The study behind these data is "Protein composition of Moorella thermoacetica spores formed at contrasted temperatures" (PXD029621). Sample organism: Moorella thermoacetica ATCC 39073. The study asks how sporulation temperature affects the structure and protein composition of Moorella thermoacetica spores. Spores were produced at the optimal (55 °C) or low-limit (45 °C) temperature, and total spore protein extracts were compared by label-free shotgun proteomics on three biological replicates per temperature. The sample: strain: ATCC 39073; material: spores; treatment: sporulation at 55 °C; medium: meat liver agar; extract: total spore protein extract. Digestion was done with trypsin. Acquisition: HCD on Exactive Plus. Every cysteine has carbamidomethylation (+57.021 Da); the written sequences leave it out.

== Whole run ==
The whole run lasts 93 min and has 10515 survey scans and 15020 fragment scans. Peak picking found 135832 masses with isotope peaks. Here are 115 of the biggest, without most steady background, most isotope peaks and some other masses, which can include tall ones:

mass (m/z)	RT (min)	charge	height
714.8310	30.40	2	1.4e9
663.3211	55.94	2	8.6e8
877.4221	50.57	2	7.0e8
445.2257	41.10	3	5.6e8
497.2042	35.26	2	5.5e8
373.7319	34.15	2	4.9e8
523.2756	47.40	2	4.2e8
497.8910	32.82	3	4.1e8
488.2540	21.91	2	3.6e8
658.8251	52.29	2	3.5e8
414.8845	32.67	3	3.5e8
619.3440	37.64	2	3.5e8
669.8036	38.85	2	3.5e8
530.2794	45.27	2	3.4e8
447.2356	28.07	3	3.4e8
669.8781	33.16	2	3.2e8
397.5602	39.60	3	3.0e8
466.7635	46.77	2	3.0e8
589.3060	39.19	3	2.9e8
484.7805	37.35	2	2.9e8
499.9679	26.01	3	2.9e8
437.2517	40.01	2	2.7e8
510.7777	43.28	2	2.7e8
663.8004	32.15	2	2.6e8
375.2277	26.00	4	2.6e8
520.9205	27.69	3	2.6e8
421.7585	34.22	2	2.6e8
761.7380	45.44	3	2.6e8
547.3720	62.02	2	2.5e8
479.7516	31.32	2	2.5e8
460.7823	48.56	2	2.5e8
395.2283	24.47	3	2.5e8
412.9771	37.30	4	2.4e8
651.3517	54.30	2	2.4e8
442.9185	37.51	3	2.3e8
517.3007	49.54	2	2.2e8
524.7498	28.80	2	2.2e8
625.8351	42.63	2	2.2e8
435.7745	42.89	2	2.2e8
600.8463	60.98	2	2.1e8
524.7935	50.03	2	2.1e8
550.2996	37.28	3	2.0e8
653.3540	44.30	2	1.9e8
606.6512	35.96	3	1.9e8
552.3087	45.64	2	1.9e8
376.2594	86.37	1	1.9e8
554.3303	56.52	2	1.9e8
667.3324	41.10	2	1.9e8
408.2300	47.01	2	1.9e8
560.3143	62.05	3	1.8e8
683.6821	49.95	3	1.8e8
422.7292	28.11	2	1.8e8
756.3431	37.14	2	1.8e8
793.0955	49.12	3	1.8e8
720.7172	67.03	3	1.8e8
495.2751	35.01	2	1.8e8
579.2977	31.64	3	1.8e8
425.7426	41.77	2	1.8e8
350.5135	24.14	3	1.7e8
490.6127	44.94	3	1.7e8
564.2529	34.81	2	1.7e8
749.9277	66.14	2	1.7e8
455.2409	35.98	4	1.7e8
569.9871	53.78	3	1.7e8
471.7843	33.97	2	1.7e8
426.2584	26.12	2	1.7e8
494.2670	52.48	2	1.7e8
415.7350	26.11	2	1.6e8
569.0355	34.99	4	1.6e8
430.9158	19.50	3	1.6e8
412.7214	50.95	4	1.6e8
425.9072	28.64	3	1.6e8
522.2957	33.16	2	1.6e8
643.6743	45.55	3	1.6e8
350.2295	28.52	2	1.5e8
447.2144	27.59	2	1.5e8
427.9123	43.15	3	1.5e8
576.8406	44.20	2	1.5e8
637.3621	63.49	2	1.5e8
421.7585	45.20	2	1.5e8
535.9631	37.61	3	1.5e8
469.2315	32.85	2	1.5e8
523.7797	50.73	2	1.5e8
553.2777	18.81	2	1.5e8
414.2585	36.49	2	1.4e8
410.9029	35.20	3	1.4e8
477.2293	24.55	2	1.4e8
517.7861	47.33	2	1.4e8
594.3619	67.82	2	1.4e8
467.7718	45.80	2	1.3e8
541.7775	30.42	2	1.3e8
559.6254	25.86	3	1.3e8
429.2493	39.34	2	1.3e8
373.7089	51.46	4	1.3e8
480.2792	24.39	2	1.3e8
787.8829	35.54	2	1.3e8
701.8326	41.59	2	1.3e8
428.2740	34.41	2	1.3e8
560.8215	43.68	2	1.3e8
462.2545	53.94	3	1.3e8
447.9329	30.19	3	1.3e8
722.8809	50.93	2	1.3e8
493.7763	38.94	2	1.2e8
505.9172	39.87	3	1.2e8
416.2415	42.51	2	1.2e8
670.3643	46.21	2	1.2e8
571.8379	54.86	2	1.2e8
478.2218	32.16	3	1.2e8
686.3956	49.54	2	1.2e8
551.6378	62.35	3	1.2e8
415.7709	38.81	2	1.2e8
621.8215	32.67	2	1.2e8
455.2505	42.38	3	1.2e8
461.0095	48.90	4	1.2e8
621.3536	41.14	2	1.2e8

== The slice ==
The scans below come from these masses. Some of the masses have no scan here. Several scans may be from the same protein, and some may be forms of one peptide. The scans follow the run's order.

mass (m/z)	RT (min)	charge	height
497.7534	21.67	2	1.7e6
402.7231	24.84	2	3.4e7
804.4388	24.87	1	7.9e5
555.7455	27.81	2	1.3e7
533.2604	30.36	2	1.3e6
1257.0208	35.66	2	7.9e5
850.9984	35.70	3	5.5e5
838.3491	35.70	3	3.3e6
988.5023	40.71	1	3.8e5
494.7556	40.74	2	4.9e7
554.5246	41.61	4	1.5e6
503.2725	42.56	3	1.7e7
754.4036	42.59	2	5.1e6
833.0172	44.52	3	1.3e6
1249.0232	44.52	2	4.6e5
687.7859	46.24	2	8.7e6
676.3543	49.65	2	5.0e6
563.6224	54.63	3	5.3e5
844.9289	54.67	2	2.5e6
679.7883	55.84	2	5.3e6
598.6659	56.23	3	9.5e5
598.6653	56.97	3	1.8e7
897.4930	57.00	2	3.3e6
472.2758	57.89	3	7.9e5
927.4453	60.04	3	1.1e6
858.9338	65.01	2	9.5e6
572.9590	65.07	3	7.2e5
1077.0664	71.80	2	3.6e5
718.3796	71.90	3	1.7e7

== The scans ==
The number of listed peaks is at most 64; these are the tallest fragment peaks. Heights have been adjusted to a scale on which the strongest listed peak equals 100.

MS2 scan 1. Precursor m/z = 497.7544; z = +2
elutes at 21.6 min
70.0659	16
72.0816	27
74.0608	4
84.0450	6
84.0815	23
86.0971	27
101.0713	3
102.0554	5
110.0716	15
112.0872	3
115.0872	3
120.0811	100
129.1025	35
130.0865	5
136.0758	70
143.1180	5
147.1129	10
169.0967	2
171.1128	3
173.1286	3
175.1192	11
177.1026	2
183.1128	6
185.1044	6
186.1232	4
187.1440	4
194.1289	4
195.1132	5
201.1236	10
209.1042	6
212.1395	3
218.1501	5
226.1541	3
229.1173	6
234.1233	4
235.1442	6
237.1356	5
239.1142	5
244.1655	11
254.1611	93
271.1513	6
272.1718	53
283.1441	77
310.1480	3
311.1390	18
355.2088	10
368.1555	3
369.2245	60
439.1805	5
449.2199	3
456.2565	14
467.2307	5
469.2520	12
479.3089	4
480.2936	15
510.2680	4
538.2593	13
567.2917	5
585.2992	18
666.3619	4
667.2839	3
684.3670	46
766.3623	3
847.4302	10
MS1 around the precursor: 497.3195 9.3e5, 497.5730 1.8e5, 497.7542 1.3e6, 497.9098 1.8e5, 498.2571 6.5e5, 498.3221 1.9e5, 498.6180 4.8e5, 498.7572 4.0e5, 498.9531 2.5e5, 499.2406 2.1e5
ID: FYVETHAK (confidence 99%)
Protein: 4Fe-4S ferredoxin, iron-sulfur binding protein (Moth_1194, Q2RJ81)
Explained peaks:
imm. V	72.0816
imm. T	74.0608
imm. E-H2O	84.0450
imm. K-NH3	84.0815
imm. E	102.0554
imm. H	110.0716
imm. F	120.0811
y1-H2O	129.1025
y1-NH3	130.0865
imm. Y	136.0758
y1	147.1129
y2-NH3	201.1236
int HA	209.1042
y2	218.1501
int VE	229.1173
int TH	239.1142
a2	283.1441
b2	311.1390
y3	355.2088
int ETH	368.1555
y4	456.2565
y5-H2O	567.2917
y5	585.2992
y6-H2O	666.3619
y6	684.3670
y7	847.4302

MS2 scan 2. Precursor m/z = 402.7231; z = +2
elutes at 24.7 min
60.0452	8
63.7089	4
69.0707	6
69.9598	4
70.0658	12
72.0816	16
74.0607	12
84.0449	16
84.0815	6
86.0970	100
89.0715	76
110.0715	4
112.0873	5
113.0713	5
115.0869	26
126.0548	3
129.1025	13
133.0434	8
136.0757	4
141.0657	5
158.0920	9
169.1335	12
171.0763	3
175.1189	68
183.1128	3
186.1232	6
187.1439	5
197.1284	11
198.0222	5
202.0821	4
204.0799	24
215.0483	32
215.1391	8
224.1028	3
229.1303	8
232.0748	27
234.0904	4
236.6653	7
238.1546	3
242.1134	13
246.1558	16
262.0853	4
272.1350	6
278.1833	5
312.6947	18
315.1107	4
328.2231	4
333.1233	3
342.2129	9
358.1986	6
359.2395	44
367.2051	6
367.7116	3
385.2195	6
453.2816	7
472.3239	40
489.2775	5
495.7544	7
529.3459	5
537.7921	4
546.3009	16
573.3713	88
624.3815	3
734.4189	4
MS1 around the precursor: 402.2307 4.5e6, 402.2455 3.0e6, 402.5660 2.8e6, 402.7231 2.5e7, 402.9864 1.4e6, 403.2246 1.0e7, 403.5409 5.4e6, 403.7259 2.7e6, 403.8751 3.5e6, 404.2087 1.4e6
ID: ACTILAR (confidence 99%)
Protein: 4Fe-4S ferredoxin, iron-sulfur binding protein (Moth_1194, Q2RJ81)
Explained peaks:
imm. T	74.0607
imm. L/I	86.0970
imm. R-NH3	112.0873
imm. C(cam)	133.0434
y1-NH3	158.0920
y1	175.1189
int TI-CO	187.1439
int TI-H2O	197.1284
a2	204.0799
int TI	215.1391
y2-NH3	229.1303
b2	232.0748
int CT-CO	234.0904
y4++	236.6653
y2	246.1558
int CT	262.0853
y5-H2O++	278.1833
b3-H2O	315.1107
int TIL	328.2231
b3	333.1233
y3-NH3	342.2129
y6-H2O++	358.1986
y3	359.2395
y6++	367.2051
y4	472.3239
y5	573.3713

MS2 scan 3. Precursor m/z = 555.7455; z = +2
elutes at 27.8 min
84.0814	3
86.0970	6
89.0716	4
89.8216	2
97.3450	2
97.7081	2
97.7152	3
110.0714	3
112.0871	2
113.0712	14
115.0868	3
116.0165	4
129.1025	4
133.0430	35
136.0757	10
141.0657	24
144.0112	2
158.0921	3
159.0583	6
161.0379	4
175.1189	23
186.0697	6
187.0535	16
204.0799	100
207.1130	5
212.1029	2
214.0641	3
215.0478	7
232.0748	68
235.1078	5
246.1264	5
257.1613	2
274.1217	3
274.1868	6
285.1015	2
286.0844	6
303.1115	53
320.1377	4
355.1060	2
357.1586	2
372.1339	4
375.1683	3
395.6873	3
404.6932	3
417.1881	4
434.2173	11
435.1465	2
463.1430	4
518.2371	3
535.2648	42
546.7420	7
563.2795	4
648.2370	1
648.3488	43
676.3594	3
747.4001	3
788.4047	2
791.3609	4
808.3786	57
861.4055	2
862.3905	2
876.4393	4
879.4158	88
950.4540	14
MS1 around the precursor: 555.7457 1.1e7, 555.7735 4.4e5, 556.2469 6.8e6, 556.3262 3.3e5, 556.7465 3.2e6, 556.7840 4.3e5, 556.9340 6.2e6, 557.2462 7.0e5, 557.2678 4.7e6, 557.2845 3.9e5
ID: CAACLTCVR (confidence 99%)
Protein: 4Fe-4S ferredoxin, iron-sulfur binding protein (Moth_1194, Q2RJ81)
Explained peaks:
imm. L/I	86.0970
imm. R-NH3	112.0871
a1	133.0430
y1-NH3	158.0921
y1	175.1189
a2	204.0799
b2-H2O	214.0641
b2	232.0748
int CL-CO	246.1264
y2-NH3	257.1613
int CL	274.1217
y2	274.1868
b3-H2O	285.1015
b3	303.1115
int CLT-H2O	357.1586
int CLT	375.1683
y6-H2O++	395.6873
y6++	404.6932
y3-NH3	417.1881
y3	434.2173
a4	435.1465
b4	463.1430
y4-NH3	518.2371
y4	535.2648
p-H2O++	546.7420
y5	648.3488
y6	808.3786
y7-H2O	861.4055
y7-NH3	862.3905
y7	879.4158
y8	950.4540

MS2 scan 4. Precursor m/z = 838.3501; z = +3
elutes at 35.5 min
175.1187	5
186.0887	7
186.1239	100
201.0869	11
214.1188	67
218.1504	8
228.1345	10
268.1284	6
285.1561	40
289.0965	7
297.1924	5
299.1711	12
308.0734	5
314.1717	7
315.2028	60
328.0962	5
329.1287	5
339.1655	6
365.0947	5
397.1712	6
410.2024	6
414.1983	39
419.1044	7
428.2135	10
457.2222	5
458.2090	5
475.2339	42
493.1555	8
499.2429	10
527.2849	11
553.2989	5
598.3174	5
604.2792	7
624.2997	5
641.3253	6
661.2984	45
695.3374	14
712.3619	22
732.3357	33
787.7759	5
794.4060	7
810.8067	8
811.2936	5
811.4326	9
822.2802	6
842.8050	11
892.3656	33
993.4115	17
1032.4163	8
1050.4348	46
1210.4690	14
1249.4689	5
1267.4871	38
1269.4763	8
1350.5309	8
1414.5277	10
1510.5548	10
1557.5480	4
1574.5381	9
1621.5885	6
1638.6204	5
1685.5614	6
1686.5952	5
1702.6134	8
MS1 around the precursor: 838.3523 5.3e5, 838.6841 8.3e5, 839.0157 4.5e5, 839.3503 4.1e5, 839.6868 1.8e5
ID: NVAEINAVQCM[Oxidation]GCGTCAGECPAK (confidence 99%)
Protein: 4Fe-4S ferredoxin, iron-sulfur binding protein (Moth_1194, Q2RJ81)
Explained peaks:
int NA	186.0887
a2	186.1239
int AE	201.0869
b2	214.1188
y2	218.1504
int IN	228.1345
b3-NH3	268.1284
b3	285.1561
int QC	289.0965
y3-H2O	297.1924
int INA	299.1711
int CM[Oxidation]	308.0734
int AEI	314.1717
y3	315.2028
int CPA	329.1287
int CM[Oxidation]G	365.0947
b4-NH3	397.1712
b4	414.1983
int AEIN	428.2135
y4-H2O	457.2222
y4-NH3	458.2090
y4	475.2339
int QCM[Oxidation]G	493.1555
b5	527.2849
y5	604.2792
b6-NH3	624.2997
b6	641.3253
y6	661.2984
b7-NH3	695.3374
b7	712.3619
y7	732.3357
y14++	787.7759
b8-NH3	794.4060
b8	811.4326
y15-H2O++	842.8050
y8	892.3656
y9	993.4115
y10-H2O	1032.4163
y10	1050.4348
y11	1210.4690
y12-H2O	1249.4689
y12	1267.4871
y13-CH4SO	1350.5309
y13	1414.5277
y14-CH4SO	1510.5548
y15-CH4SO	1638.6204
y15	1702.6134

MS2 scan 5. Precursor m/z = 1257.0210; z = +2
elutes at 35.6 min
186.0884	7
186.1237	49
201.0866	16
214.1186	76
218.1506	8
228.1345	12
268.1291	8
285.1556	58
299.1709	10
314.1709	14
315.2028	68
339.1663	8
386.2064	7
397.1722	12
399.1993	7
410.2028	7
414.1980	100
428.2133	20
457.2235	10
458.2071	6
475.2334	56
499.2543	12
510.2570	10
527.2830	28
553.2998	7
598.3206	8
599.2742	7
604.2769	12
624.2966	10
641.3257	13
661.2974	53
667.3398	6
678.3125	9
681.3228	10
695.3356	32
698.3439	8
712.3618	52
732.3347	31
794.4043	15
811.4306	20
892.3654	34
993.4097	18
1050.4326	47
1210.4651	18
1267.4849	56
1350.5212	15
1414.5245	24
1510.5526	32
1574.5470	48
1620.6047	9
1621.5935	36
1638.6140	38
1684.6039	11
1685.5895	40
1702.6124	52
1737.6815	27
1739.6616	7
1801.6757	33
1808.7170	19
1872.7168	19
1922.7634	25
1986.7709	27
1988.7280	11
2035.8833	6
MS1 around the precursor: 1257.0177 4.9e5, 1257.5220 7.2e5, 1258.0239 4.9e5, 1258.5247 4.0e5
Same neutral mass as scan 4, in a different charge state and at about the same time. Shared peaks include scan 4's y7, y8, y9, y10, y11, y12, y13 and y15.
ID: NVAEINAVQCM[Oxidation]GCGTCAGECPAK (confidence 99%)
Protein: 4Fe-4S ferredoxin, iron-sulfur binding protein (Moth_1194, Q2RJ81)
Explained peaks:
int NA	186.0884
a2	186.1237
int AE	201.0866
b2	214.1186
y2	218.1506
int IN	228.1345
b3-NH3	268.1291
b3	285.1556
int INA	299.1709
int AEI	314.1709
y3	315.2028
a4	386.2064
b4-NH3	397.1722
b4	414.1980
int AEIN	428.2133
y4-H2O	457.2235
y4-NH3	458.2071
y4	475.2334
b5-NH3	510.2570
b5	527.2830
y5	604.2769
b6-NH3	624.2966
b6	641.3257
y6	661.2974
b7-NH3	695.3356
b7	712.3618
y7	732.3347
b8-NH3	794.4043
b8	811.4306
y8	892.3654
y9	993.4097
y10	1050.4326
y11	1210.4651
y12	1267.4849
y13-CH4SO	1350.5212
y13	1414.5245
y14-CH4SO	1510.5526
y14	1574.5470
y15-CH4SO	1638.6140
y15-H2O	1684.6039
y15-NH3	1685.5895
y15	1702.6124
y16-CH4SO	1737.6815
y16	1801.6757
y17-CH4SO	1808.7170
y17	1872.7168
y18-CH4SO	1922.7634
y18	1986.7709

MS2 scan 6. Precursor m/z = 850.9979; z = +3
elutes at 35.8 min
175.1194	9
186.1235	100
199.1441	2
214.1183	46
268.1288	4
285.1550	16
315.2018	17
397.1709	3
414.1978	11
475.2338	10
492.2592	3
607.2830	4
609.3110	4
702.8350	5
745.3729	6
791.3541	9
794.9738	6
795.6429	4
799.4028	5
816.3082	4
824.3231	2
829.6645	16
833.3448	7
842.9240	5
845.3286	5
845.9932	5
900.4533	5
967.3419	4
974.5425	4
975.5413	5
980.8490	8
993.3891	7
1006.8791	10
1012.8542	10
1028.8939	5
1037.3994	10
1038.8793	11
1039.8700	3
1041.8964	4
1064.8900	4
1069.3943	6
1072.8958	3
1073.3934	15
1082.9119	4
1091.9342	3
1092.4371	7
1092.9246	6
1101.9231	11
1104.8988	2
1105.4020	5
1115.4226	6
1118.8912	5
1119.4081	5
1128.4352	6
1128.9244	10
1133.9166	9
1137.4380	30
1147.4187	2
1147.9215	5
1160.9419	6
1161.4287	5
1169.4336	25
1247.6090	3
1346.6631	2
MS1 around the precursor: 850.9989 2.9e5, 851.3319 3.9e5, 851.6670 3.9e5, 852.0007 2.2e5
ID: NVAEINAVQCM[Oxidation]GCGTCAGECPAK plus a calcium ion in place of two protons (+37.947 Da), site not determined (confidence 40%)
Protein: 4Fe-4S ferredoxin, iron-sulfur binding protein (Moth_1194, Q2RJ81), if the peptide is right
Explained peaks:
a2	186.1235
b2	214.1183
b3-NH3	268.1288
b3	285.1550
y3	315.2018
b4-NH3	397.1709
b4	414.1978
y4	475.2338
p-CH4SO+++	829.6645
p-NH3+++	845.3286
y18-CH4SO++	980.8490
y18++	1012.8542
y19-CH4SO++	1037.3994
y19++	1069.3943
y20-CH4SO++	1101.9231
y20++	1133.9166
y21-CH4SO++	1137.4380
y21++	1169.4336

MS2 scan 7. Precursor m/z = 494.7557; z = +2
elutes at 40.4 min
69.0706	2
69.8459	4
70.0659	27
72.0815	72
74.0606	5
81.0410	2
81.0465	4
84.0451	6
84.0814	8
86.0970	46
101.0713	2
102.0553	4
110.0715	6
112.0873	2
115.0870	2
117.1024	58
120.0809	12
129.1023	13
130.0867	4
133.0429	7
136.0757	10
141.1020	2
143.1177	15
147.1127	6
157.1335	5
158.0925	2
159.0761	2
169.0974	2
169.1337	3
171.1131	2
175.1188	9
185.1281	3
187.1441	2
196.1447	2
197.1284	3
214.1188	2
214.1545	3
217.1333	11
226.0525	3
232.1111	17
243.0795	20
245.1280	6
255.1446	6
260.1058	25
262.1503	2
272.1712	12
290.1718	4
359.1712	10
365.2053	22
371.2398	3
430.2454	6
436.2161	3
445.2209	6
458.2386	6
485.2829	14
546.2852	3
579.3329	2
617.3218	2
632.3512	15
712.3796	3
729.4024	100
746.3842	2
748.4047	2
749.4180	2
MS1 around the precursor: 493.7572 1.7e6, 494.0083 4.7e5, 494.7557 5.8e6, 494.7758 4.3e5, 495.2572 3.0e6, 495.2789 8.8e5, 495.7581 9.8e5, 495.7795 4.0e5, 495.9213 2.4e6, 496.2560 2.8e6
ID: VCPFNVPR (confidence 99%)
Protein: 4Fe-4S ferredoxin, iron-sulfur binding protein (Moth_1194, Q2RJ81)
Explained peaks:
imm. P	70.0659
imm. V	72.0815
imm. R-NH3	112.0873
imm. F	120.0809
imm. C(cam)	133.0429
y1-NH3	158.0925
int VP-CO	169.1337
y1	175.1188
int VP	197.1284
int NV	214.1188
int PF-CO	217.1333
a2	232.1111
int PF	245.1280
y2-NH3	255.1446
b2	260.1058
y2	272.1712
int PFN	359.1712
y6++	365.2053
y3	371.2398
y7++	445.2209
int PFNV	458.2386
y4	485.2829
y5	632.3512
y6-NH3	712.3796
y6	729.4024

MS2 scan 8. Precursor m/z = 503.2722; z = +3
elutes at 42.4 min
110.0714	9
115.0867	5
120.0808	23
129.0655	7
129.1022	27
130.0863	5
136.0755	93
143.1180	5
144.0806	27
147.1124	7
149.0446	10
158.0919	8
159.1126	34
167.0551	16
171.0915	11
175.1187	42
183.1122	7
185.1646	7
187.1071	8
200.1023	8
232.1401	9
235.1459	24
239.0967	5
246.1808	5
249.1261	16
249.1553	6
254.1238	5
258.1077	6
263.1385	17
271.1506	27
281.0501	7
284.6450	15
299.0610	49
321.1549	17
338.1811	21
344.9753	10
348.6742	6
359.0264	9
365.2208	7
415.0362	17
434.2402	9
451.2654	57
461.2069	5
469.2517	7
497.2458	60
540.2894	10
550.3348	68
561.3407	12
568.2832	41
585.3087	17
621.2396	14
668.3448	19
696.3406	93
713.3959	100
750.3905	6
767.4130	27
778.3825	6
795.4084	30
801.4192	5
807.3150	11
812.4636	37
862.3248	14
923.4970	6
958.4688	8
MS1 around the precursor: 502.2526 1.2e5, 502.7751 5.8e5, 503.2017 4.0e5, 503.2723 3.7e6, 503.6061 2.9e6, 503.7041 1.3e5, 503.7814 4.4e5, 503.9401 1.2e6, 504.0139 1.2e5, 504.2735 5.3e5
ID: RNPEAQVYVLYR (confidence 99%)
Protein: 4Fe-4S ferredoxin, iron-sulfur binding protein (Moth_1194, Q2RJ81)
Explained peaks:
imm. Y	136.0755
y1-NH3	158.0919
y1	175.1187
int AQ	200.1023
int VY-CO	235.1459
b4++	249.1261
b2-NH3	254.1238
int VY	263.1385
b2	271.1506
b5++	284.6450
y2-NH3	321.1549
y2	338.1811
b6++	348.6742
y3-NH3	434.2402
y3	451.2654
a4	469.2517
b4	497.2458
a5	540.2894
y4	550.3348
b5	568.2832
a6	668.3448
b6	696.3406
y5	713.3959
a7	767.4130
b7-NH3	778.3825
b7	795.4084
y6	812.4636
y7-NH3	923.4970
b8	958.4688

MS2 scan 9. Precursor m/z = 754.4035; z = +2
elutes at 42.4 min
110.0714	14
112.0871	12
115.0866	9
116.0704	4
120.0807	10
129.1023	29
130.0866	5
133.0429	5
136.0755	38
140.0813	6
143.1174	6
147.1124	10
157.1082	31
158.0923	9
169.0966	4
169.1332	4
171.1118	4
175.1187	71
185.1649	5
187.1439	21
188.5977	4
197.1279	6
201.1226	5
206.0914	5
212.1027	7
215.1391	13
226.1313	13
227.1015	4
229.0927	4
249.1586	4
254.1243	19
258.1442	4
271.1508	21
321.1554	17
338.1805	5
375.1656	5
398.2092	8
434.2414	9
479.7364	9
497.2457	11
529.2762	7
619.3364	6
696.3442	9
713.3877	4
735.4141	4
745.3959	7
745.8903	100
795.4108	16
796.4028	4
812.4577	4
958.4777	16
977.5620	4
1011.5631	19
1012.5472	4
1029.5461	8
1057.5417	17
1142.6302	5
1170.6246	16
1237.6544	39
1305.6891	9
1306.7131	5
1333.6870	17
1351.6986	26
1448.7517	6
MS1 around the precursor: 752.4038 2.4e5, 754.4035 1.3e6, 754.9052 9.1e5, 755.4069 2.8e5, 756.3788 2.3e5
Same neutral mass as scan 8, at another charge and at about the same time. Shared peaks include scan 8's b2, b4, b6, b7, b8, y1, y2 and y6.
ID: RNPEAQVYVLYR (confidence 99%)
Protein: 4Fe-4S ferredoxin, iron-sulfur binding protein (Moth_1194, Q2RJ81)
Explained peaks:
imm. R-NH3	112.0871
imm. Y	136.0755
y1-H2O	157.1082
y1-NH3	158.0923
y1	175.1187
int NP	212.1027
int PE	227.1015
b2-NH3	254.1243
b2	271.1508
y2-NH3	321.1554
y2	338.1805
b7++	398.2092
y3-NH3	434.2414
b8++	479.7364
b4	497.2457
b9++	529.2762
y10++	619.3364
b6	696.3442
p-H2O++	745.3959
p-NH3++	745.8903
b7	795.4108
y6	812.4577
b8	958.4777
y8	1011.5631
a9	1029.5461
b9	1057.5417
a10	1142.6302
b10	1170.6246
y10	1237.6544
a11	1305.6891
b11	1333.6870
y11	1351.6986

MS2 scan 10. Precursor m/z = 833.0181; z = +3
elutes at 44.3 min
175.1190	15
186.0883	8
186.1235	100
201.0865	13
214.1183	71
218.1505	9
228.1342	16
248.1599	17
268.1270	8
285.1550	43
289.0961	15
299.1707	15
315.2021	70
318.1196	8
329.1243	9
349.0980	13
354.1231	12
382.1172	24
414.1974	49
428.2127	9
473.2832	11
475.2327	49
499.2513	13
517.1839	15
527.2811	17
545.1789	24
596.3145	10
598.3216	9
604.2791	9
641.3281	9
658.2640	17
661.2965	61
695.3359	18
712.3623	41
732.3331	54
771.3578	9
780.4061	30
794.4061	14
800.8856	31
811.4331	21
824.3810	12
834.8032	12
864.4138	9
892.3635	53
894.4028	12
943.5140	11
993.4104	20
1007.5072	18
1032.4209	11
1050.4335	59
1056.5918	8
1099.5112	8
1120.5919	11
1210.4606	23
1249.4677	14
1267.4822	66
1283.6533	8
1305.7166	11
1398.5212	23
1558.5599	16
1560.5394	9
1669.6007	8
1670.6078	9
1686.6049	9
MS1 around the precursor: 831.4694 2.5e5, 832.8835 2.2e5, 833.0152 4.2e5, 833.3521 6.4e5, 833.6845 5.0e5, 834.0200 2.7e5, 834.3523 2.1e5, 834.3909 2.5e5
Relative to scan 5, the neutral mass is about 15.99 Da lighter. Shared peaks include scan 5's y5, y6, y7, y8, y9, y10, y11 and y12. Shifted by that mass: scan 5's y13 to 1398.5212, y14 to 1558.5599, y15 to 1686.6049.
ID: NVAEINAVQCMGCGTCAGECPAK (confidence 99%)
Protein: 4Fe-4S ferredoxin, iron-sulfur binding protein (Moth_1194, Q2RJ81)
Explained peaks:
int NA	186.0883
a2	186.1235
int AE	201.0865
b2	214.1183
y2	218.1505
int IN	228.1342
b3-NH3	268.1270
b3	285.1550
int QC	289.0961
int INA	299.1707
y3	315.2021
int CPA	329.1243
int CMG	349.0980
b4	414.1974
int AEIN	428.2127
y4	475.2327
b5	527.2811
y5	604.2791
b6	641.3281
y6	661.2965
b7-NH3	695.3359
b7	712.3623
y7	732.3331
b8-NH3	794.4061
b8	811.4331
y15-H2O++	834.8032
y8	892.3635
y9	993.4104
y10-H2O	1032.4209
y10	1050.4335
b10	1099.5112
y11	1210.4606
y12-H2O	1249.4677
y12	1267.4822
y13	1398.5212
y14	1558.5599
y15-NH3	1669.6007
y15-NH3 13C	1670.6078
y15	1686.6049

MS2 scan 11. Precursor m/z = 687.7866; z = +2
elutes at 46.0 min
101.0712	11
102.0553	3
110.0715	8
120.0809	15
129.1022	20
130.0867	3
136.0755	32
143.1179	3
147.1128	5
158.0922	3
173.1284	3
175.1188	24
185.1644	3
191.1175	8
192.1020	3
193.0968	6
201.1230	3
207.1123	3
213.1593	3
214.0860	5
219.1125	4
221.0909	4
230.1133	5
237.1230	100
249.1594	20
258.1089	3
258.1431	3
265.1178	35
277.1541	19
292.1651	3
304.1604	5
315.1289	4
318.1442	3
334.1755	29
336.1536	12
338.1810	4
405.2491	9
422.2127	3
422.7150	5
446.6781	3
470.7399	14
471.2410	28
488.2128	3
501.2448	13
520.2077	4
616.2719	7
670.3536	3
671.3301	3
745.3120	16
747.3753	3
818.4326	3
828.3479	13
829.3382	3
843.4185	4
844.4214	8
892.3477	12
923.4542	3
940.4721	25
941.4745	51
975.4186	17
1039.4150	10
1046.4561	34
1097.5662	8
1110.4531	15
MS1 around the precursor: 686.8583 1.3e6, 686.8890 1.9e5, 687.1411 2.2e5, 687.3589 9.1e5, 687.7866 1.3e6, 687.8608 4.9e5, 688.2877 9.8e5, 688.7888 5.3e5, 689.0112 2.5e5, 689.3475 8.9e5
ID: TYAFM[Oxidation]EDYYR (confidence 99%)
Protein: 4Fe-4S ferredoxin, iron-sulfur binding protein (Moth_1194, Q2RJ81)
Explained peaks:
imm. E	102.0553
imm. F	120.0809
imm. Y	136.0755
y1-NH3	158.0922
y1	175.1188
int AF-CO	191.1175
int AF	219.1125
a2	237.1230
b2	265.1178
b3-H2O	318.1442
b3	336.1536
y2	338.1810
y6++	446.6781
y7-CH4SO++	488.2128
y3	501.2448
y7++	520.2077
y4	616.2719
y5	745.3120
y6-CH4SO	828.3479
y6	892.3477
y7-CH4SO	975.4186
y7	1039.4150
y8-CH4SO	1046.4561
y8	1110.4531

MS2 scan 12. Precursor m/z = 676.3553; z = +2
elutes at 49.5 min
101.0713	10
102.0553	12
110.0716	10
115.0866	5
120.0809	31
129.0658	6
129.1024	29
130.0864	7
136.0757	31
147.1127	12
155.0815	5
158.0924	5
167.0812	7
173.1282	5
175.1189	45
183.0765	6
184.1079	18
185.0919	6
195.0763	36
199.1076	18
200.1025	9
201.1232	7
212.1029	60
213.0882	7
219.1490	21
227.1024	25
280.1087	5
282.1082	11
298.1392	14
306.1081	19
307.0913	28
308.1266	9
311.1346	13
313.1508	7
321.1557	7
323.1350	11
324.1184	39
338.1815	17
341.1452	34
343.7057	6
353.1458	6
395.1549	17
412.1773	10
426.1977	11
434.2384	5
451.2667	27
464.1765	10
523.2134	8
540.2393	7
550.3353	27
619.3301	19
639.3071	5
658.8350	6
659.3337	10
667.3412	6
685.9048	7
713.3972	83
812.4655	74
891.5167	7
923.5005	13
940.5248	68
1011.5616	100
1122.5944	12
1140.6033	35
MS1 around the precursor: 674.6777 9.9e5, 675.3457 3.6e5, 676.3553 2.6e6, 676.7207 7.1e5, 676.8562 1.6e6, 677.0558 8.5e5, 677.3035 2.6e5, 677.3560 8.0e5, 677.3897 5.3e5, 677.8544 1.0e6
Relative to scan 9, this peptide measures about 156.10 Da lighter. The peaks in common include that scan's y1, y2, y6, y8 and y10++. Shifted by that mass: scan 9's b4 to 341.1452 (b3 here), b6 to 540.2393 (b5 here), b7 to 639.3071 (b6 here).
ID: NPEAQVYVLYR (confidence 99%)
Protein: 4Fe-4S ferredoxin, iron-sulfur binding protein (Moth_1194, Q2RJ81)
Explained peaks:
imm. Q	101.0713
imm. E	102.0553
imm. Y	136.0757
y1-NH3	158.0924
y1	175.1189
a2	184.1079
b2-NH3	195.0763
int PE-CO	199.1076
int AQ	200.1025
b2	212.1029
int PE	227.1024
int PEA	298.1392
a3	313.1508
y2-NH3	321.1557
b3-H2O	323.1350
b3-NH3	324.1184
y2	338.1815
b3	341.1452
b4-NH3	395.1549
int PEAQ	426.1977
y3-NH3	434.2384
y3	451.2667
b5-NH3	523.2134
b5	540.2393
y4	550.3353
y10++	619.3301
b6	639.3071
p-H2O++	667.3412
y5	713.3972
y6	812.4655
y7-NH3	923.5005
y7	940.5248
y8	1011.5616
y9-H2O	1122.5944
y9	1140.6033

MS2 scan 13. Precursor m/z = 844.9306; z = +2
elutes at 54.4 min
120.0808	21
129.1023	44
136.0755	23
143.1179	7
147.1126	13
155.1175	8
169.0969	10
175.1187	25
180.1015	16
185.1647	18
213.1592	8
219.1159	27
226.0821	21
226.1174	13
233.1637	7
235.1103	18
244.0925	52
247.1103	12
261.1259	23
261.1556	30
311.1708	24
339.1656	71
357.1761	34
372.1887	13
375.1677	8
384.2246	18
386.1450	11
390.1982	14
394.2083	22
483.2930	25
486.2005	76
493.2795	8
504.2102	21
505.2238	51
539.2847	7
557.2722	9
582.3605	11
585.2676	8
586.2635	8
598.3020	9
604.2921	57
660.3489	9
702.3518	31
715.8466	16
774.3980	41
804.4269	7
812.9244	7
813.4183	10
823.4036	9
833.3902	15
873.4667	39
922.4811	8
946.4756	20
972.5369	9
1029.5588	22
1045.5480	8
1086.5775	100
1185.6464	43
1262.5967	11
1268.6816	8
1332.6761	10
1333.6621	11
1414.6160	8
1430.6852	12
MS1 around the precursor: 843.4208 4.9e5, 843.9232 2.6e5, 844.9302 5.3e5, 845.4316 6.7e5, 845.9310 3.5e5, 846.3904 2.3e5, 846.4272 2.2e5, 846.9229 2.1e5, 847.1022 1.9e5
ID: ENLM[Oxidation]VGGVVAVVDENK (confidence 99%)
Protein: 4Fe-4S ferredoxin, iron-sulfur binding protein (Moth_1194, Q2RJ81)
Explained peaks:
y1-H2O	129.1023
y1	147.1126
int M[Oxidation]V-CO	219.1159
b2-H2O	226.0821
b2	244.0925
int M[Oxidation]V	247.1103
int LM[Oxidation]	261.1259
y2	261.1556
b3-H2O	339.1656
b3	357.1761
y3-H2O	372.1887
int NLM[Oxidation]	375.1677
y3	390.1982
b4-H2O	486.2005
b4	504.2102
y4	505.2238
b5-CH4SO	539.2847
b5-H2O	585.2676
y5	604.2921
y7	774.3980
p-CH4SO++	812.9244
y8	873.4667
y9	972.5369
y10	1029.5588
y11	1086.5775
y12	1185.6464
y13-CH4SO	1268.6816
y13	1332.6761
Further peaks fit a co-eluting peptide: FIPAGCVLMPNTSGAR (2+), giving y1 175.1187, y7 702.3518, y8 833.3902, y9 946.4756, y10 1045.5480, y12 1262.5967, y14 1430.6852

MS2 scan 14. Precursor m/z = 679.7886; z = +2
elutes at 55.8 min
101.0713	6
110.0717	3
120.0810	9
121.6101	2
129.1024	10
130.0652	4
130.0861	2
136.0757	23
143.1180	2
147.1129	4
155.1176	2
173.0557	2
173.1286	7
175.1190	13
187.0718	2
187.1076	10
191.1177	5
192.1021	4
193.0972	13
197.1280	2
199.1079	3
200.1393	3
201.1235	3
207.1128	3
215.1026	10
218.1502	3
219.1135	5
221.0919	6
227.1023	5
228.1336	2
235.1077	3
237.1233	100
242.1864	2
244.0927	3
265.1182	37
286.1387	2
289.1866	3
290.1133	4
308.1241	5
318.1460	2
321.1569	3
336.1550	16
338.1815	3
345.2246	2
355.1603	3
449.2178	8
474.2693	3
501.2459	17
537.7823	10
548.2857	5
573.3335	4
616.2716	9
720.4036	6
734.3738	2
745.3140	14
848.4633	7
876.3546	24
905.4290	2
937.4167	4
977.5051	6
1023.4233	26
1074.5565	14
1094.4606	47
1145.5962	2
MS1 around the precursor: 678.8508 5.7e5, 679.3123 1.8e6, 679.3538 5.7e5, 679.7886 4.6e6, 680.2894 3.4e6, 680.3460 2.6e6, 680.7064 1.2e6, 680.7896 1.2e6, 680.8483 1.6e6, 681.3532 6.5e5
Relative to scan 11, the neutral mass is about 16.00 Da lighter. Recurring here: scan 11's b2, b3, y1, y2, y3, y4 and y5. Shifted by that mass: scan 11's y6 to 876.3546, y7 to 1023.4233, y8 to 1094.4606.
ID: TYAFMEDYYR (confidence 99%)
Protein: 4Fe-4S ferredoxin, iron-sulfur binding protein (Moth_1194, Q2RJ81)
Explained peaks:
imm. F	120.0810
imm. Y	136.0757
y1	175.1190
int AF-CO	191.1177
int YA-CO	207.1128
int AF	219.1135
int YA	235.1077
a2	237.1233
b2	265.1182
b3-H2O	318.1460
y2-NH3	321.1569
b3	336.1550
y2	338.1815
y3	501.2459
y4	616.2716
y5	745.3140
y6	876.3546
y7	1023.4233
y8	1094.4606

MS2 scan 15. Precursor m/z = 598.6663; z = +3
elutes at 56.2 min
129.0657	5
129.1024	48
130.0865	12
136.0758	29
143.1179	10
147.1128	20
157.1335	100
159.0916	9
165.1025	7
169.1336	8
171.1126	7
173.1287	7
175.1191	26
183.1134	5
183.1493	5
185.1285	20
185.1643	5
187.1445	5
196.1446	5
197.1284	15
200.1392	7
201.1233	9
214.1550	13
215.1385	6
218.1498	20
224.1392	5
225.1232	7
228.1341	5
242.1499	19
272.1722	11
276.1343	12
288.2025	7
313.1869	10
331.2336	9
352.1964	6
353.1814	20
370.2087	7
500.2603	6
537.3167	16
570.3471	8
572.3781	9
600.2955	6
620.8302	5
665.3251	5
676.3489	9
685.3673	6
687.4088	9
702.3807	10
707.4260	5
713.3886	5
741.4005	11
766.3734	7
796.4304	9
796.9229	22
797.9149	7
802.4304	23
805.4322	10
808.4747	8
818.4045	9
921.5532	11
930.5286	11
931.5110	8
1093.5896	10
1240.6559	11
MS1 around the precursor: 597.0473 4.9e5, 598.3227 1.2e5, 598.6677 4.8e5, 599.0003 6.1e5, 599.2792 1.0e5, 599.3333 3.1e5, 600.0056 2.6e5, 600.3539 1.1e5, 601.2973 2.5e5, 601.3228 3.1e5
ID: AIQLQFYKDDQLLAK (confidence 99%)
Protein: 4Fe-4S ferredoxin, iron-sulfur binding protein (Moth_1194, Q2RJ81)
Explained peaks:
y1-H2O	129.1024
y1-NH3	130.0865
imm. Y	136.0758
y1	147.1128
a2	157.1335
b2	185.1285
y2-H2O	200.1392
y2-NH3	201.1233
int IQ-CO	214.1550
y2	218.1498
int IQ	242.1499
int QF	276.1343
b3	313.1869
y3	331.2336
int QLQ	370.2087
y5	572.3781
y10++	620.8302
y11-NH3++	676.3489
y6	687.4088
y12++	741.4005
y13-H2O++	796.4304
y13-NH3++	796.9229
y7	802.4304
y13++	805.4322
y8	930.5286
y9	1093.5896
y10	1240.6559

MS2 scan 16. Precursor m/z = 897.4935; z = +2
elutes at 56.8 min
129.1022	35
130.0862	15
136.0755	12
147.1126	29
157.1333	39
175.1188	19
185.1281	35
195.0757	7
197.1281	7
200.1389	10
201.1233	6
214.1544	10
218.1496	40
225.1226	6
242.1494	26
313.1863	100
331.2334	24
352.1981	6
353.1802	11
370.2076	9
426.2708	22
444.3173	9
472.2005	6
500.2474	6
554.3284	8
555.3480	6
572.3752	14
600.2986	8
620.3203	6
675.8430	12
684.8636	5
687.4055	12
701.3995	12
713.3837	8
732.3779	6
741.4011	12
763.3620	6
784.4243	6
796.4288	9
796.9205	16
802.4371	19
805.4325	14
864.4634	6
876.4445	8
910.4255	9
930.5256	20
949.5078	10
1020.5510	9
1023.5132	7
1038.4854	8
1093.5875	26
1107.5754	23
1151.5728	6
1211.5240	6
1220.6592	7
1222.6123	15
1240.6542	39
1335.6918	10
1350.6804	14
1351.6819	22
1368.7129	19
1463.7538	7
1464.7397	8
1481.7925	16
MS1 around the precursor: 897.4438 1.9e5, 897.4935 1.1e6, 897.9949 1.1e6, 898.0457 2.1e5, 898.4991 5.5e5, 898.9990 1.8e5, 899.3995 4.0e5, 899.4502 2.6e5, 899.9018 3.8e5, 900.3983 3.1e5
The same neutral mass as scan 15, at another charge. The peaks in common include scan 15's y5, y6, y7, y8, y9, y10, y12++ and y13++.
ID: AIQLQFYKDDQLLAK (confidence 99%)
Protein: 4Fe-4S ferredoxin, iron-sulfur binding protein (Moth_1194, Q2RJ81)
Explained peaks:
y1-H2O	129.1022
y1-NH3	130.0862
imm. Y	136.0755
y1	147.1126
a2	157.1333
b2	185.1281
y2-H2O	200.1389
y2-NH3	201.1233
int IQ-CO	214.1544
y2	218.1496
int IQ	242.1494
b3	313.1863
y3	331.2334
int QLQ	370.2076
b4	426.2708
y4	444.3173
int DDQL	472.2005
b5	554.3284
y5-NH3	555.3480
y5	572.3752
b11++	675.8430
y11++	684.8636
y6	687.4055
b6	701.3995
b12++	732.3779
y12++	741.4011
y7-H2O	784.4243
y13-H2O++	796.4288
y13-NH3++	796.9205
y7	802.4371
y13++	805.4325
b7	864.4634
y8	930.5256
y9	1093.5875
b9	1107.5754
b10	1222.6123
y10	1240.6542
b11	1350.6804
y11-NH3	1351.6819
y11	1368.7129
b12	1463.7538
y12	1481.7925
Further peaks fit a co-eluting peptide: GGGSAEDLSAFNTELVAR (2+), giving y1 175.1188, y8 949.5078, y9 1020.5510, y11 1220.6592, y12 1335.6918, y13 1464.7397

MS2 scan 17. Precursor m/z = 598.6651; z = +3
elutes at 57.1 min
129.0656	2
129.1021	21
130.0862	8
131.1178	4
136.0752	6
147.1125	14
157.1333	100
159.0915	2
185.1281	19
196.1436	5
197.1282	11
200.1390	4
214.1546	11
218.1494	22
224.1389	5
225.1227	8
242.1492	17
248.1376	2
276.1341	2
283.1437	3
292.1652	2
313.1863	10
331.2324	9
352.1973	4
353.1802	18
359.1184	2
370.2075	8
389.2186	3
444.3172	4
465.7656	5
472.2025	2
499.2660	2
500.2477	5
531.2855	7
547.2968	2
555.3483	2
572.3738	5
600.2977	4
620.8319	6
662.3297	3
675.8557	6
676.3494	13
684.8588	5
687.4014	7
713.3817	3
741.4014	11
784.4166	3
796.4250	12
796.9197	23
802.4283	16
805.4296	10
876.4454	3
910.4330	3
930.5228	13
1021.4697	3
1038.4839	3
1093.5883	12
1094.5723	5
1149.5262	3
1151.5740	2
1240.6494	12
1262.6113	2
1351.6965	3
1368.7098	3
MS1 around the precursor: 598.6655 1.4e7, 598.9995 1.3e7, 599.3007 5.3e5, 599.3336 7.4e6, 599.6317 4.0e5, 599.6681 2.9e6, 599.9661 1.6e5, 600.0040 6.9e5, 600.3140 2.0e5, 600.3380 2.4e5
Same neutral mass as scan 16, at another charge and at about the same time. Shared peaks include that scan's y7, y8, y9, y10, y11, y11++, y12++ and y13++.
ID: AIQLQFYKDDQLLAK (confidence 99%)
Protein: 4Fe-4S ferredoxin, iron-sulfur binding protein (Moth_1194, Q2RJ81)
Explained peaks:
y1-H2O	129.1021
y1-NH3	130.0862
imm. Y	136.0752
y1	147.1125
a2	157.1333
b2	185.1281
y2-H2O	200.1390
int IQ-CO	214.1546
y2	218.1494
int IQ	242.1492
int QF-CO	248.1376
int QF	276.1341
int YK	292.1652
b3	313.1863
y3	331.2324
int DDQ	359.1184
int QLQ	370.2075
int LQF	389.2186
y4	444.3172
y8++	465.7656
int DDQL	472.2025
y9++	547.2968
y5-NH3	555.3483
y5	572.3738
y10++	620.8319
y11-H2O++	675.8557
y11-NH3++	676.3494
y11++	684.8588
y6	687.4014
y12++	741.4014
y7-H2O	784.4166
y13-H2O++	796.4250
y13-NH3++	796.9197
y7	802.4283
y13++	805.4296
y8	930.5228
y9	1093.5883
y10	1240.6494
y11-NH3	1351.6965
y11	1368.7098

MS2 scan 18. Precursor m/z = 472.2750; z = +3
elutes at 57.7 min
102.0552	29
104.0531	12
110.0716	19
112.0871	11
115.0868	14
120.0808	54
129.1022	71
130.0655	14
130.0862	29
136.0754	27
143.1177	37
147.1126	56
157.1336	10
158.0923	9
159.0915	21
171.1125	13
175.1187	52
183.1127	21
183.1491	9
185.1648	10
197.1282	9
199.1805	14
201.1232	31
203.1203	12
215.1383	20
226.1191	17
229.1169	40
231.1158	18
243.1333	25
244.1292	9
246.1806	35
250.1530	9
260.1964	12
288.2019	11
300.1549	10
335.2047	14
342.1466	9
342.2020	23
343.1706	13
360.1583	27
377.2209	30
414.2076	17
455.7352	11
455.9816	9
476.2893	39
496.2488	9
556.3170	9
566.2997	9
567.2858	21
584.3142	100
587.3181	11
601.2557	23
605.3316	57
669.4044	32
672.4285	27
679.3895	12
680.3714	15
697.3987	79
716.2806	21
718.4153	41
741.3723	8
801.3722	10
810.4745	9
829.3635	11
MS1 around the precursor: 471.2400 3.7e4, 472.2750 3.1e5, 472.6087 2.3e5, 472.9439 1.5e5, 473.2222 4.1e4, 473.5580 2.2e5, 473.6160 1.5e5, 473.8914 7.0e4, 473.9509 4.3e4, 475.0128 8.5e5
ID: QREIGLLEVMVK (confidence 99%)
Protein: 4Fe-4S ferredoxin, iron-sulfur binding protein (Moth_1194, Q2RJ81)
Explained peaks:
imm. E	102.0552
imm. M	104.0531
imm. R-NH3	112.0871
y1-H2O	129.1022
y1-NH3	130.0862
y1	147.1126
y2	246.1806
int EIG	300.1549
int EVM-H2O	342.1466
int LEV	342.2020
int EVM	360.1583
y3	377.2209
b3	414.2076
y4	476.2893
a5	556.3170
b5-H2O	566.2997
b5-NH3	567.2858
b5	584.3142
y5-H2O	587.3181
y5	605.3316
a6	669.4044
b6-H2O	679.3895
b6-NH3	680.3714
b6	697.3987
y6	718.4153
b7	810.4745

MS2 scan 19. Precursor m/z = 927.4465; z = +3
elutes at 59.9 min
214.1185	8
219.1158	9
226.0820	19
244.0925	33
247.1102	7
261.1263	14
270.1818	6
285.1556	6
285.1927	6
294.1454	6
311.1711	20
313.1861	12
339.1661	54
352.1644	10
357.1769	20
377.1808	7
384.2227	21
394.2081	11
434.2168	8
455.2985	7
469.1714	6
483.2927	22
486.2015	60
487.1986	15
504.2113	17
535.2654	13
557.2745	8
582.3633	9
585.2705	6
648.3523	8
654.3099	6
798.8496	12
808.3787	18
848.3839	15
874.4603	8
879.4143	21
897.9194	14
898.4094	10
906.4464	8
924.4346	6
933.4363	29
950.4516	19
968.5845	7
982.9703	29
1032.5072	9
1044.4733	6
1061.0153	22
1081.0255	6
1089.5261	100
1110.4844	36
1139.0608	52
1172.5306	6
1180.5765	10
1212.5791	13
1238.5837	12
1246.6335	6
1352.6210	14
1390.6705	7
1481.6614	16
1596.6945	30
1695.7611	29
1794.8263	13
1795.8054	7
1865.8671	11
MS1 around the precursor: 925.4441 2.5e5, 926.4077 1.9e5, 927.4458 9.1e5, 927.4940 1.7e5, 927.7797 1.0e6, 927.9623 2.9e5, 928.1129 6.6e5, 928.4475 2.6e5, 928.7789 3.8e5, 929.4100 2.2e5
Relative to scan 13, the neutral mass is about 1091.47 Da heavier. Recurring here: scan 13's b2, b3 and b4. Shifted by that mass: that scan's y1 to 1238.5837 (y10 here), y2 to 1352.6210 (y11 here), y3 to 1481.6614 (y12 here), y4 to 1596.6945 (y13 here), y5 to 1695.7611 (y14 here).
ID: ENLM[Oxidation]VGGVVAVVDENKCAACLTCVR (confidence 99%)
Protein: 4Fe-4S ferredoxin, iron-sulfur binding protein (Moth_1194, Q2RJ81)
Explained peaks:
int VGG	214.1185
int M[Oxidation]V-CO	219.1158
b2-H2O	226.0820
b2	244.0925
int M[Oxidation]V	247.1102
int LM[Oxidation]	261.1263
int VVA	270.1818
int VGGV	313.1861
b3-H2O	339.1661
b3	357.1769
y3	434.2168
b4-H2O	486.2015
b4	504.2113
y4	535.2654
b5-H2O	585.2705
y5	648.3523
y13++	798.8496
y6	808.3787
y14++	848.3839
y7	879.4143
y15++	897.9194
y16-H2O++	924.4346
y16++	933.4363
y8	950.4516
y17++	982.9703
y18++	1032.5072
y19++	1061.0153
y20++	1089.5261
y9	1110.4844
y21++	1139.0608
y22-CH4SO++	1180.5765
y22++	1212.5791
y10	1238.5837
y11	1352.6210
p++	1390.6705
y12	1481.6614
y13	1596.6945
y14	1695.7611
y15	1794.8263
y16	1865.8671

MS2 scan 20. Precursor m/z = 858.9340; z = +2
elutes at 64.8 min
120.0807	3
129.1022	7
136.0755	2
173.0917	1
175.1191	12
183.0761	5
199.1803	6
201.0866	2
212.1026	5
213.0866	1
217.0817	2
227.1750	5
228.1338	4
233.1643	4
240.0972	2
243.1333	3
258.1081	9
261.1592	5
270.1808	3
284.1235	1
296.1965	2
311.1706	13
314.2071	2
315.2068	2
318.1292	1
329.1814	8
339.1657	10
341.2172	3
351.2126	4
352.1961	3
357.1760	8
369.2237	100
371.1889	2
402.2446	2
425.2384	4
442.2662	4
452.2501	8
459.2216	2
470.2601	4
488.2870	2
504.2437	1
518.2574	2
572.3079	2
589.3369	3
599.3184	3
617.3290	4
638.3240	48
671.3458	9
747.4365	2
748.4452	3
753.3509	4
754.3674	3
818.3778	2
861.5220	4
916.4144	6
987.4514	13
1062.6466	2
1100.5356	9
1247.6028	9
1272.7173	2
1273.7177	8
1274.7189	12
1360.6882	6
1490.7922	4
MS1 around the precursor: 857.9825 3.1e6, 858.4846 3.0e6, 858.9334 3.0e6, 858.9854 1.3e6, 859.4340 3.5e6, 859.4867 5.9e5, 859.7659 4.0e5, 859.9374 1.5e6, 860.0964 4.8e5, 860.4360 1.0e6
ID: EAGVLFIAYDPGDPPR (confidence 99%)
Protein: 4Fe-4S ferredoxin, iron-sulfur binding protein (Moth_1194, Q2RJ81)
Explained peaks:
imm. F	120.0807
imm. Y	136.0755
a2	173.0917
y1	175.1191
b2-H2O	183.0761
b2	201.0866
int DP	213.0866
int AGV	228.1338
int LF-CO	233.1643
b3-H2O	240.0972
b3	258.1081
int LF	261.1592
int GVL	270.1808
a4	329.1814
b4-H2O	339.1657
int AGVL	341.2172
y3-H2O	351.2126
y3-NH3	352.1961
b4	357.1760
y3	369.2237
a5	442.2662
b5-H2O	452.2501
b5	470.2601
a6	589.3369
b6-H2O	599.3184
b6	617.3290
y6	638.3240
y7	753.3509
y8	916.4144
y9	987.4514
y10	1100.5356
y11	1247.6028
y12	1360.6882

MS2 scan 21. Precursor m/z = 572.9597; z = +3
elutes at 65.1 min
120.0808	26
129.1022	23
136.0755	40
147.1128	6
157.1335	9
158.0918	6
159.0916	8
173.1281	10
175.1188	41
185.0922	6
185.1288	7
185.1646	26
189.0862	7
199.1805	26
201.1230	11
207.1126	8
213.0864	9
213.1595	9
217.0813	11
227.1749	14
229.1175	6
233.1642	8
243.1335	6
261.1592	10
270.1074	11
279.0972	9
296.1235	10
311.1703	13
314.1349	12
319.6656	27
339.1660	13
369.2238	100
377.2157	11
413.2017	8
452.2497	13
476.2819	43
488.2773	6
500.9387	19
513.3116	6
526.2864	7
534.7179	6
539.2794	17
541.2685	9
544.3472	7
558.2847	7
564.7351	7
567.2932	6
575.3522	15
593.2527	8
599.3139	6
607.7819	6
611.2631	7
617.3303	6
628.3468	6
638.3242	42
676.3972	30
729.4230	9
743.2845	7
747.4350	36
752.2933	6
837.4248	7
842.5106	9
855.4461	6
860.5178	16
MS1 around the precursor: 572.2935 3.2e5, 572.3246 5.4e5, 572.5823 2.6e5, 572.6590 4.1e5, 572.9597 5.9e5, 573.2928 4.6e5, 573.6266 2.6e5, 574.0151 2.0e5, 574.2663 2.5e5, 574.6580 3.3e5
Same neutral mass as scan 20, in a different charge state and at about the same time. Recurring here: scan 20's b6, y1, y3 and y6.
ID: EAGVLFIAYDPGDPPR (confidence 90%)
Protein: 4Fe-4S ferredoxin, iron-sulfur binding protein (Moth_1194, Q2RJ81)
Explained peaks:
imm. F	120.0808
imm. Y	136.0755
y1-NH3	158.0918
y1	175.1188
int DPG	270.1074
y6++	319.6656
b4-H2O	339.1660
y3	369.2238
b5-H2O	452.2497
y5	541.2685
b6-H2O	599.3139
b6	617.3303
y6	638.3242
Further peaks fit a co-eluting peptide: ILSEPDTVIATVVTTR (3+), giving b2 227.1749, y3 377.2157, y4 476.2819, y5 575.3522, y6 676.3972, y7 747.4350, b8 855.4461, y8 860.5178

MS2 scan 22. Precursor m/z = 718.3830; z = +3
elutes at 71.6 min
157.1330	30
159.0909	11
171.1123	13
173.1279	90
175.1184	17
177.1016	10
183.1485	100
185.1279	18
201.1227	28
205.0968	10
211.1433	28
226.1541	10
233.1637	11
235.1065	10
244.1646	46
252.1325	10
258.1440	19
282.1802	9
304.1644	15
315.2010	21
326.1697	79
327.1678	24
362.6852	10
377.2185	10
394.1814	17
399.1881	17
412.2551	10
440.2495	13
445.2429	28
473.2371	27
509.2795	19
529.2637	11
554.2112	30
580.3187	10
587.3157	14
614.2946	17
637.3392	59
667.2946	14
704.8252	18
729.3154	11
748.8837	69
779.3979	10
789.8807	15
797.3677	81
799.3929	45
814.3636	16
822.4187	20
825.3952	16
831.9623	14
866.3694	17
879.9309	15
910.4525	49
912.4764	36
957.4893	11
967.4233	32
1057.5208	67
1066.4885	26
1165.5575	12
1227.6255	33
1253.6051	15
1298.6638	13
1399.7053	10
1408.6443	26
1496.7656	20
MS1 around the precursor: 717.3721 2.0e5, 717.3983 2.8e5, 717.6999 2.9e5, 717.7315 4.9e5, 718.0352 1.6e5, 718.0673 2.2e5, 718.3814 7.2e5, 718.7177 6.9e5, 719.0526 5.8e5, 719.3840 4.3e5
ID: LAPIDFPTAGIFLCGAGHAPK (confidence 90%)
Protein: 4Fe-4S ferredoxin, iron-sulfur binding protein (Moth_1194, Q2RJ81)
Explained peaks:
a2	157.1330
b2	185.1279
y2-H2O	226.1541
y2	244.1646
b3	282.1802
y3	315.2010
int PID	326.1697
int PTAG	327.1678
y8++	399.1881
int PTAGI	440.2495
int PIDF	473.2371
y5	509.2795
y10++	529.2637
y6	580.3187
int PTAGIF	587.3157
y7	637.3392
y15++	748.8837
y8	797.3677
y16++	822.4187
y17++	879.9309
y9	910.4525
y10	1057.5208
y12	1227.6255
y13	1298.6638
y14	1399.7053
y15	1496.7656
Further peaks fit a co-eluting peptide: TVGFVAGLGGEVVTHDEFYR (3+), giving y1 175.1184, b2 201.1227, b3 258.1440, y4 614.2946, y5 729.3154, y6 866.3694, y7 967.4233, y8 1066.4885, y9 1165.5575, y12 1408.6443

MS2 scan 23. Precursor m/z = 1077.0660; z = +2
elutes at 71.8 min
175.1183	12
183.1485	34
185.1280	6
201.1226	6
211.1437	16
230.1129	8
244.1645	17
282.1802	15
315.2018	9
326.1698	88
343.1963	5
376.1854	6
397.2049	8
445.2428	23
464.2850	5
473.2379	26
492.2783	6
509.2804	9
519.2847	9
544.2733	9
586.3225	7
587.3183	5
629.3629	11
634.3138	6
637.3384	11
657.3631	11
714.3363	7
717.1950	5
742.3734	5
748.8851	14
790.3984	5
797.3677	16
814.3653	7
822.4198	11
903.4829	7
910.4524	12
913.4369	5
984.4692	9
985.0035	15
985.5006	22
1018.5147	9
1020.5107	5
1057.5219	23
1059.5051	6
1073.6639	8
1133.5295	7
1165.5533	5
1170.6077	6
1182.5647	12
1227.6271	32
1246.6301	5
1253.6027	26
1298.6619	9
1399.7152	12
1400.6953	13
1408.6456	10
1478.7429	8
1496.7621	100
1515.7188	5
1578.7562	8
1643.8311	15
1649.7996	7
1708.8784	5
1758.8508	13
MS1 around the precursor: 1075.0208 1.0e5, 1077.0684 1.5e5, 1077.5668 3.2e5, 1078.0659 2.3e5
The same neutral mass as scan 22, at another charge and at about the same time. Shared peaks include scan 22's y9, y10, y12, y13, y14, y15, y15++ and y16++.
ID: LAPIDFPTAGIFLCGAGHAPK (confidence 99%)
Protein: 4Fe-4S ferredoxin, iron-sulfur binding protein (Moth_1194, Q2RJ81)
Explained peaks:
int PI-CO	183.1485
b2	185.1280
int PI	211.1437
int TAG	230.1129
y2	244.1645
b3	282.1802
y3	315.2018
int PID	326.1698
int TAGI	343.1963
int IDF	376.1854
int APID	397.2049
int PIDF	473.2379
b5-H2O	492.2783
y5	509.2804
int PTAGIF	587.3183
a6	629.3629
y7	637.3384
b6	657.3631
y15++	748.8851
y8	797.3677
y16++	822.4198
y9	910.4524
y19++	985.0035
y19++ 13C	985.5006
y20++	1020.5107
y10	1057.5219
y11	1170.6077
y12	1227.6271
y13	1298.6619
y14	1399.7152
y15-H2O	1478.7429
y15	1496.7621
y16	1643.8311
y17	1758.8508

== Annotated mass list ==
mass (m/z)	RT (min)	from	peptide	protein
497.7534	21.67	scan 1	FYVETHAK	4Fe-4S ferredoxin, iron-sulfur binding protein (Q2RJ81)
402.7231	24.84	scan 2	ACTILAR	4Fe-4S ferredoxin, iron-sulfur binding protein (Q2RJ81)
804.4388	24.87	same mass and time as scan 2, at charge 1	ACTILAR	4Fe-4S ferredoxin, iron-sulfur binding protein (Q2RJ81)
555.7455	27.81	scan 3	CAACLTCVR	4Fe-4S ferredoxin, iron-sulfur binding protein (Q2RJ81)
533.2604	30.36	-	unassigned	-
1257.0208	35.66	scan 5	NVAEINAVQCM[Oxidation]GCGTCAGECPAK	4Fe-4S ferredoxin, iron-sulfur binding protein (Q2RJ81)
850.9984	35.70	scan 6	NVAEINAVQCM[Oxidation]GCGTCAGECPAK with a calcium ion in place of two protons (+37.947 Da); the site is not settled (only a guess)	4Fe-4S ferredoxin, iron-sulfur binding protein (Q2RJ81), if the peptide is right
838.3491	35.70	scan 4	NVAEINAVQCM[Oxidation]GCGTCAGECPAK	4Fe-4S ferredoxin, iron-sulfur binding protein (Q2RJ81)
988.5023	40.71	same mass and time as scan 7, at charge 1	VCPFNVPR	4Fe-4S ferredoxin, iron-sulfur binding protein (Q2RJ81)
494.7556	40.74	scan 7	VCPFNVPR	4Fe-4S ferredoxin, iron-sulfur binding protein (Q2RJ81)
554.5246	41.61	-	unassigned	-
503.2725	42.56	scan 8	RNPEAQVYVLYR	4Fe-4S ferredoxin, iron-sulfur binding protein (Q2RJ81)
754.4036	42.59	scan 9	RNPEAQVYVLYR	4Fe-4S ferredoxin, iron-sulfur binding protein (Q2RJ81)
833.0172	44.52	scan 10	NVAEINAVQCMGCGTCAGECPAK	4Fe-4S ferredoxin, iron-sulfur binding protein (Q2RJ81)
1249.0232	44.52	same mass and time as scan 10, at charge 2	NVAEINAVQCMGCGTCAGECPAK	4Fe-4S ferredoxin, iron-sulfur binding protein (Q2RJ81)
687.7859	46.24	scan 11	TYAFM[Oxidation]EDYYR	4Fe-4S ferredoxin, iron-sulfur binding protein (Q2RJ81)
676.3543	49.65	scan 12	NPEAQVYVLYR	4Fe-4S ferredoxin, iron-sulfur binding protein (Q2RJ81)
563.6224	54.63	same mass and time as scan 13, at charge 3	ENLM[Oxidation]VGGVVAVVDENK	4Fe-4S ferredoxin, iron-sulfur binding protein (Q2RJ81)
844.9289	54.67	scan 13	ENLM[Oxidation]VGGVVAVVDENK	4Fe-4S ferredoxin, iron-sulfur binding protein (Q2RJ81)
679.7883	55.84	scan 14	TYAFMEDYYR	4Fe-4S ferredoxin, iron-sulfur binding protein (Q2RJ81)
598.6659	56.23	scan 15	AIQLQFYKDDQLLAK	4Fe-4S ferredoxin, iron-sulfur binding protein (Q2RJ81)
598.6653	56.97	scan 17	AIQLQFYKDDQLLAK	4Fe-4S ferredoxin, iron-sulfur binding protein (Q2RJ81)
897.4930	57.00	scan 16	AIQLQFYKDDQLLAK	4Fe-4S ferredoxin, iron-sulfur binding protein (Q2RJ81)
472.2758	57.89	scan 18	QREIGLLEVMVK	4Fe-4S ferredoxin, iron-sulfur binding protein (Q2RJ81)
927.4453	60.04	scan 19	ENLM[Oxidation]VGGVVAVVDENKCAACLTCVR	4Fe-4S ferredoxin, iron-sulfur binding protein (Q2RJ81)
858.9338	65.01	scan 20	EAGVLFIAYDPGDPPR	4Fe-4S ferredoxin, iron-sulfur binding protein (Q2RJ81)
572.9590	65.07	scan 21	EAGVLFIAYDPGDPPR	4Fe-4S ferredoxin, iron-sulfur binding protein (Q2RJ81)
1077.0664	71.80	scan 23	LAPIDFPTAGIFLCGAGHAPK	4Fe-4S ferredoxin, iron-sulfur binding protein (Q2RJ81)
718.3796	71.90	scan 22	LAPIDFPTAGIFLCGAGHAPK	4Fe-4S ferredoxin, iron-sulfur binding protein (Q2RJ81)

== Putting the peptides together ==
- Scans 1, 2, 3, 4, 5, 7, 8, 9, 10, 11, 12, 13, 14, 15, 16, 17, 18, 19, 20, 21, 22 and 23: 14 peptides of 4Fe-4S ferredoxin, iron-sulfur binding protein (Moth_1194, Q2RJ81). These scans cover residues 1254-1265, 1269-1278, 1282-1297, 1300-1311, 1354-1382, 1398-1437 and 1442-1479 of its 1487 residues. Scan 6 may belong here too.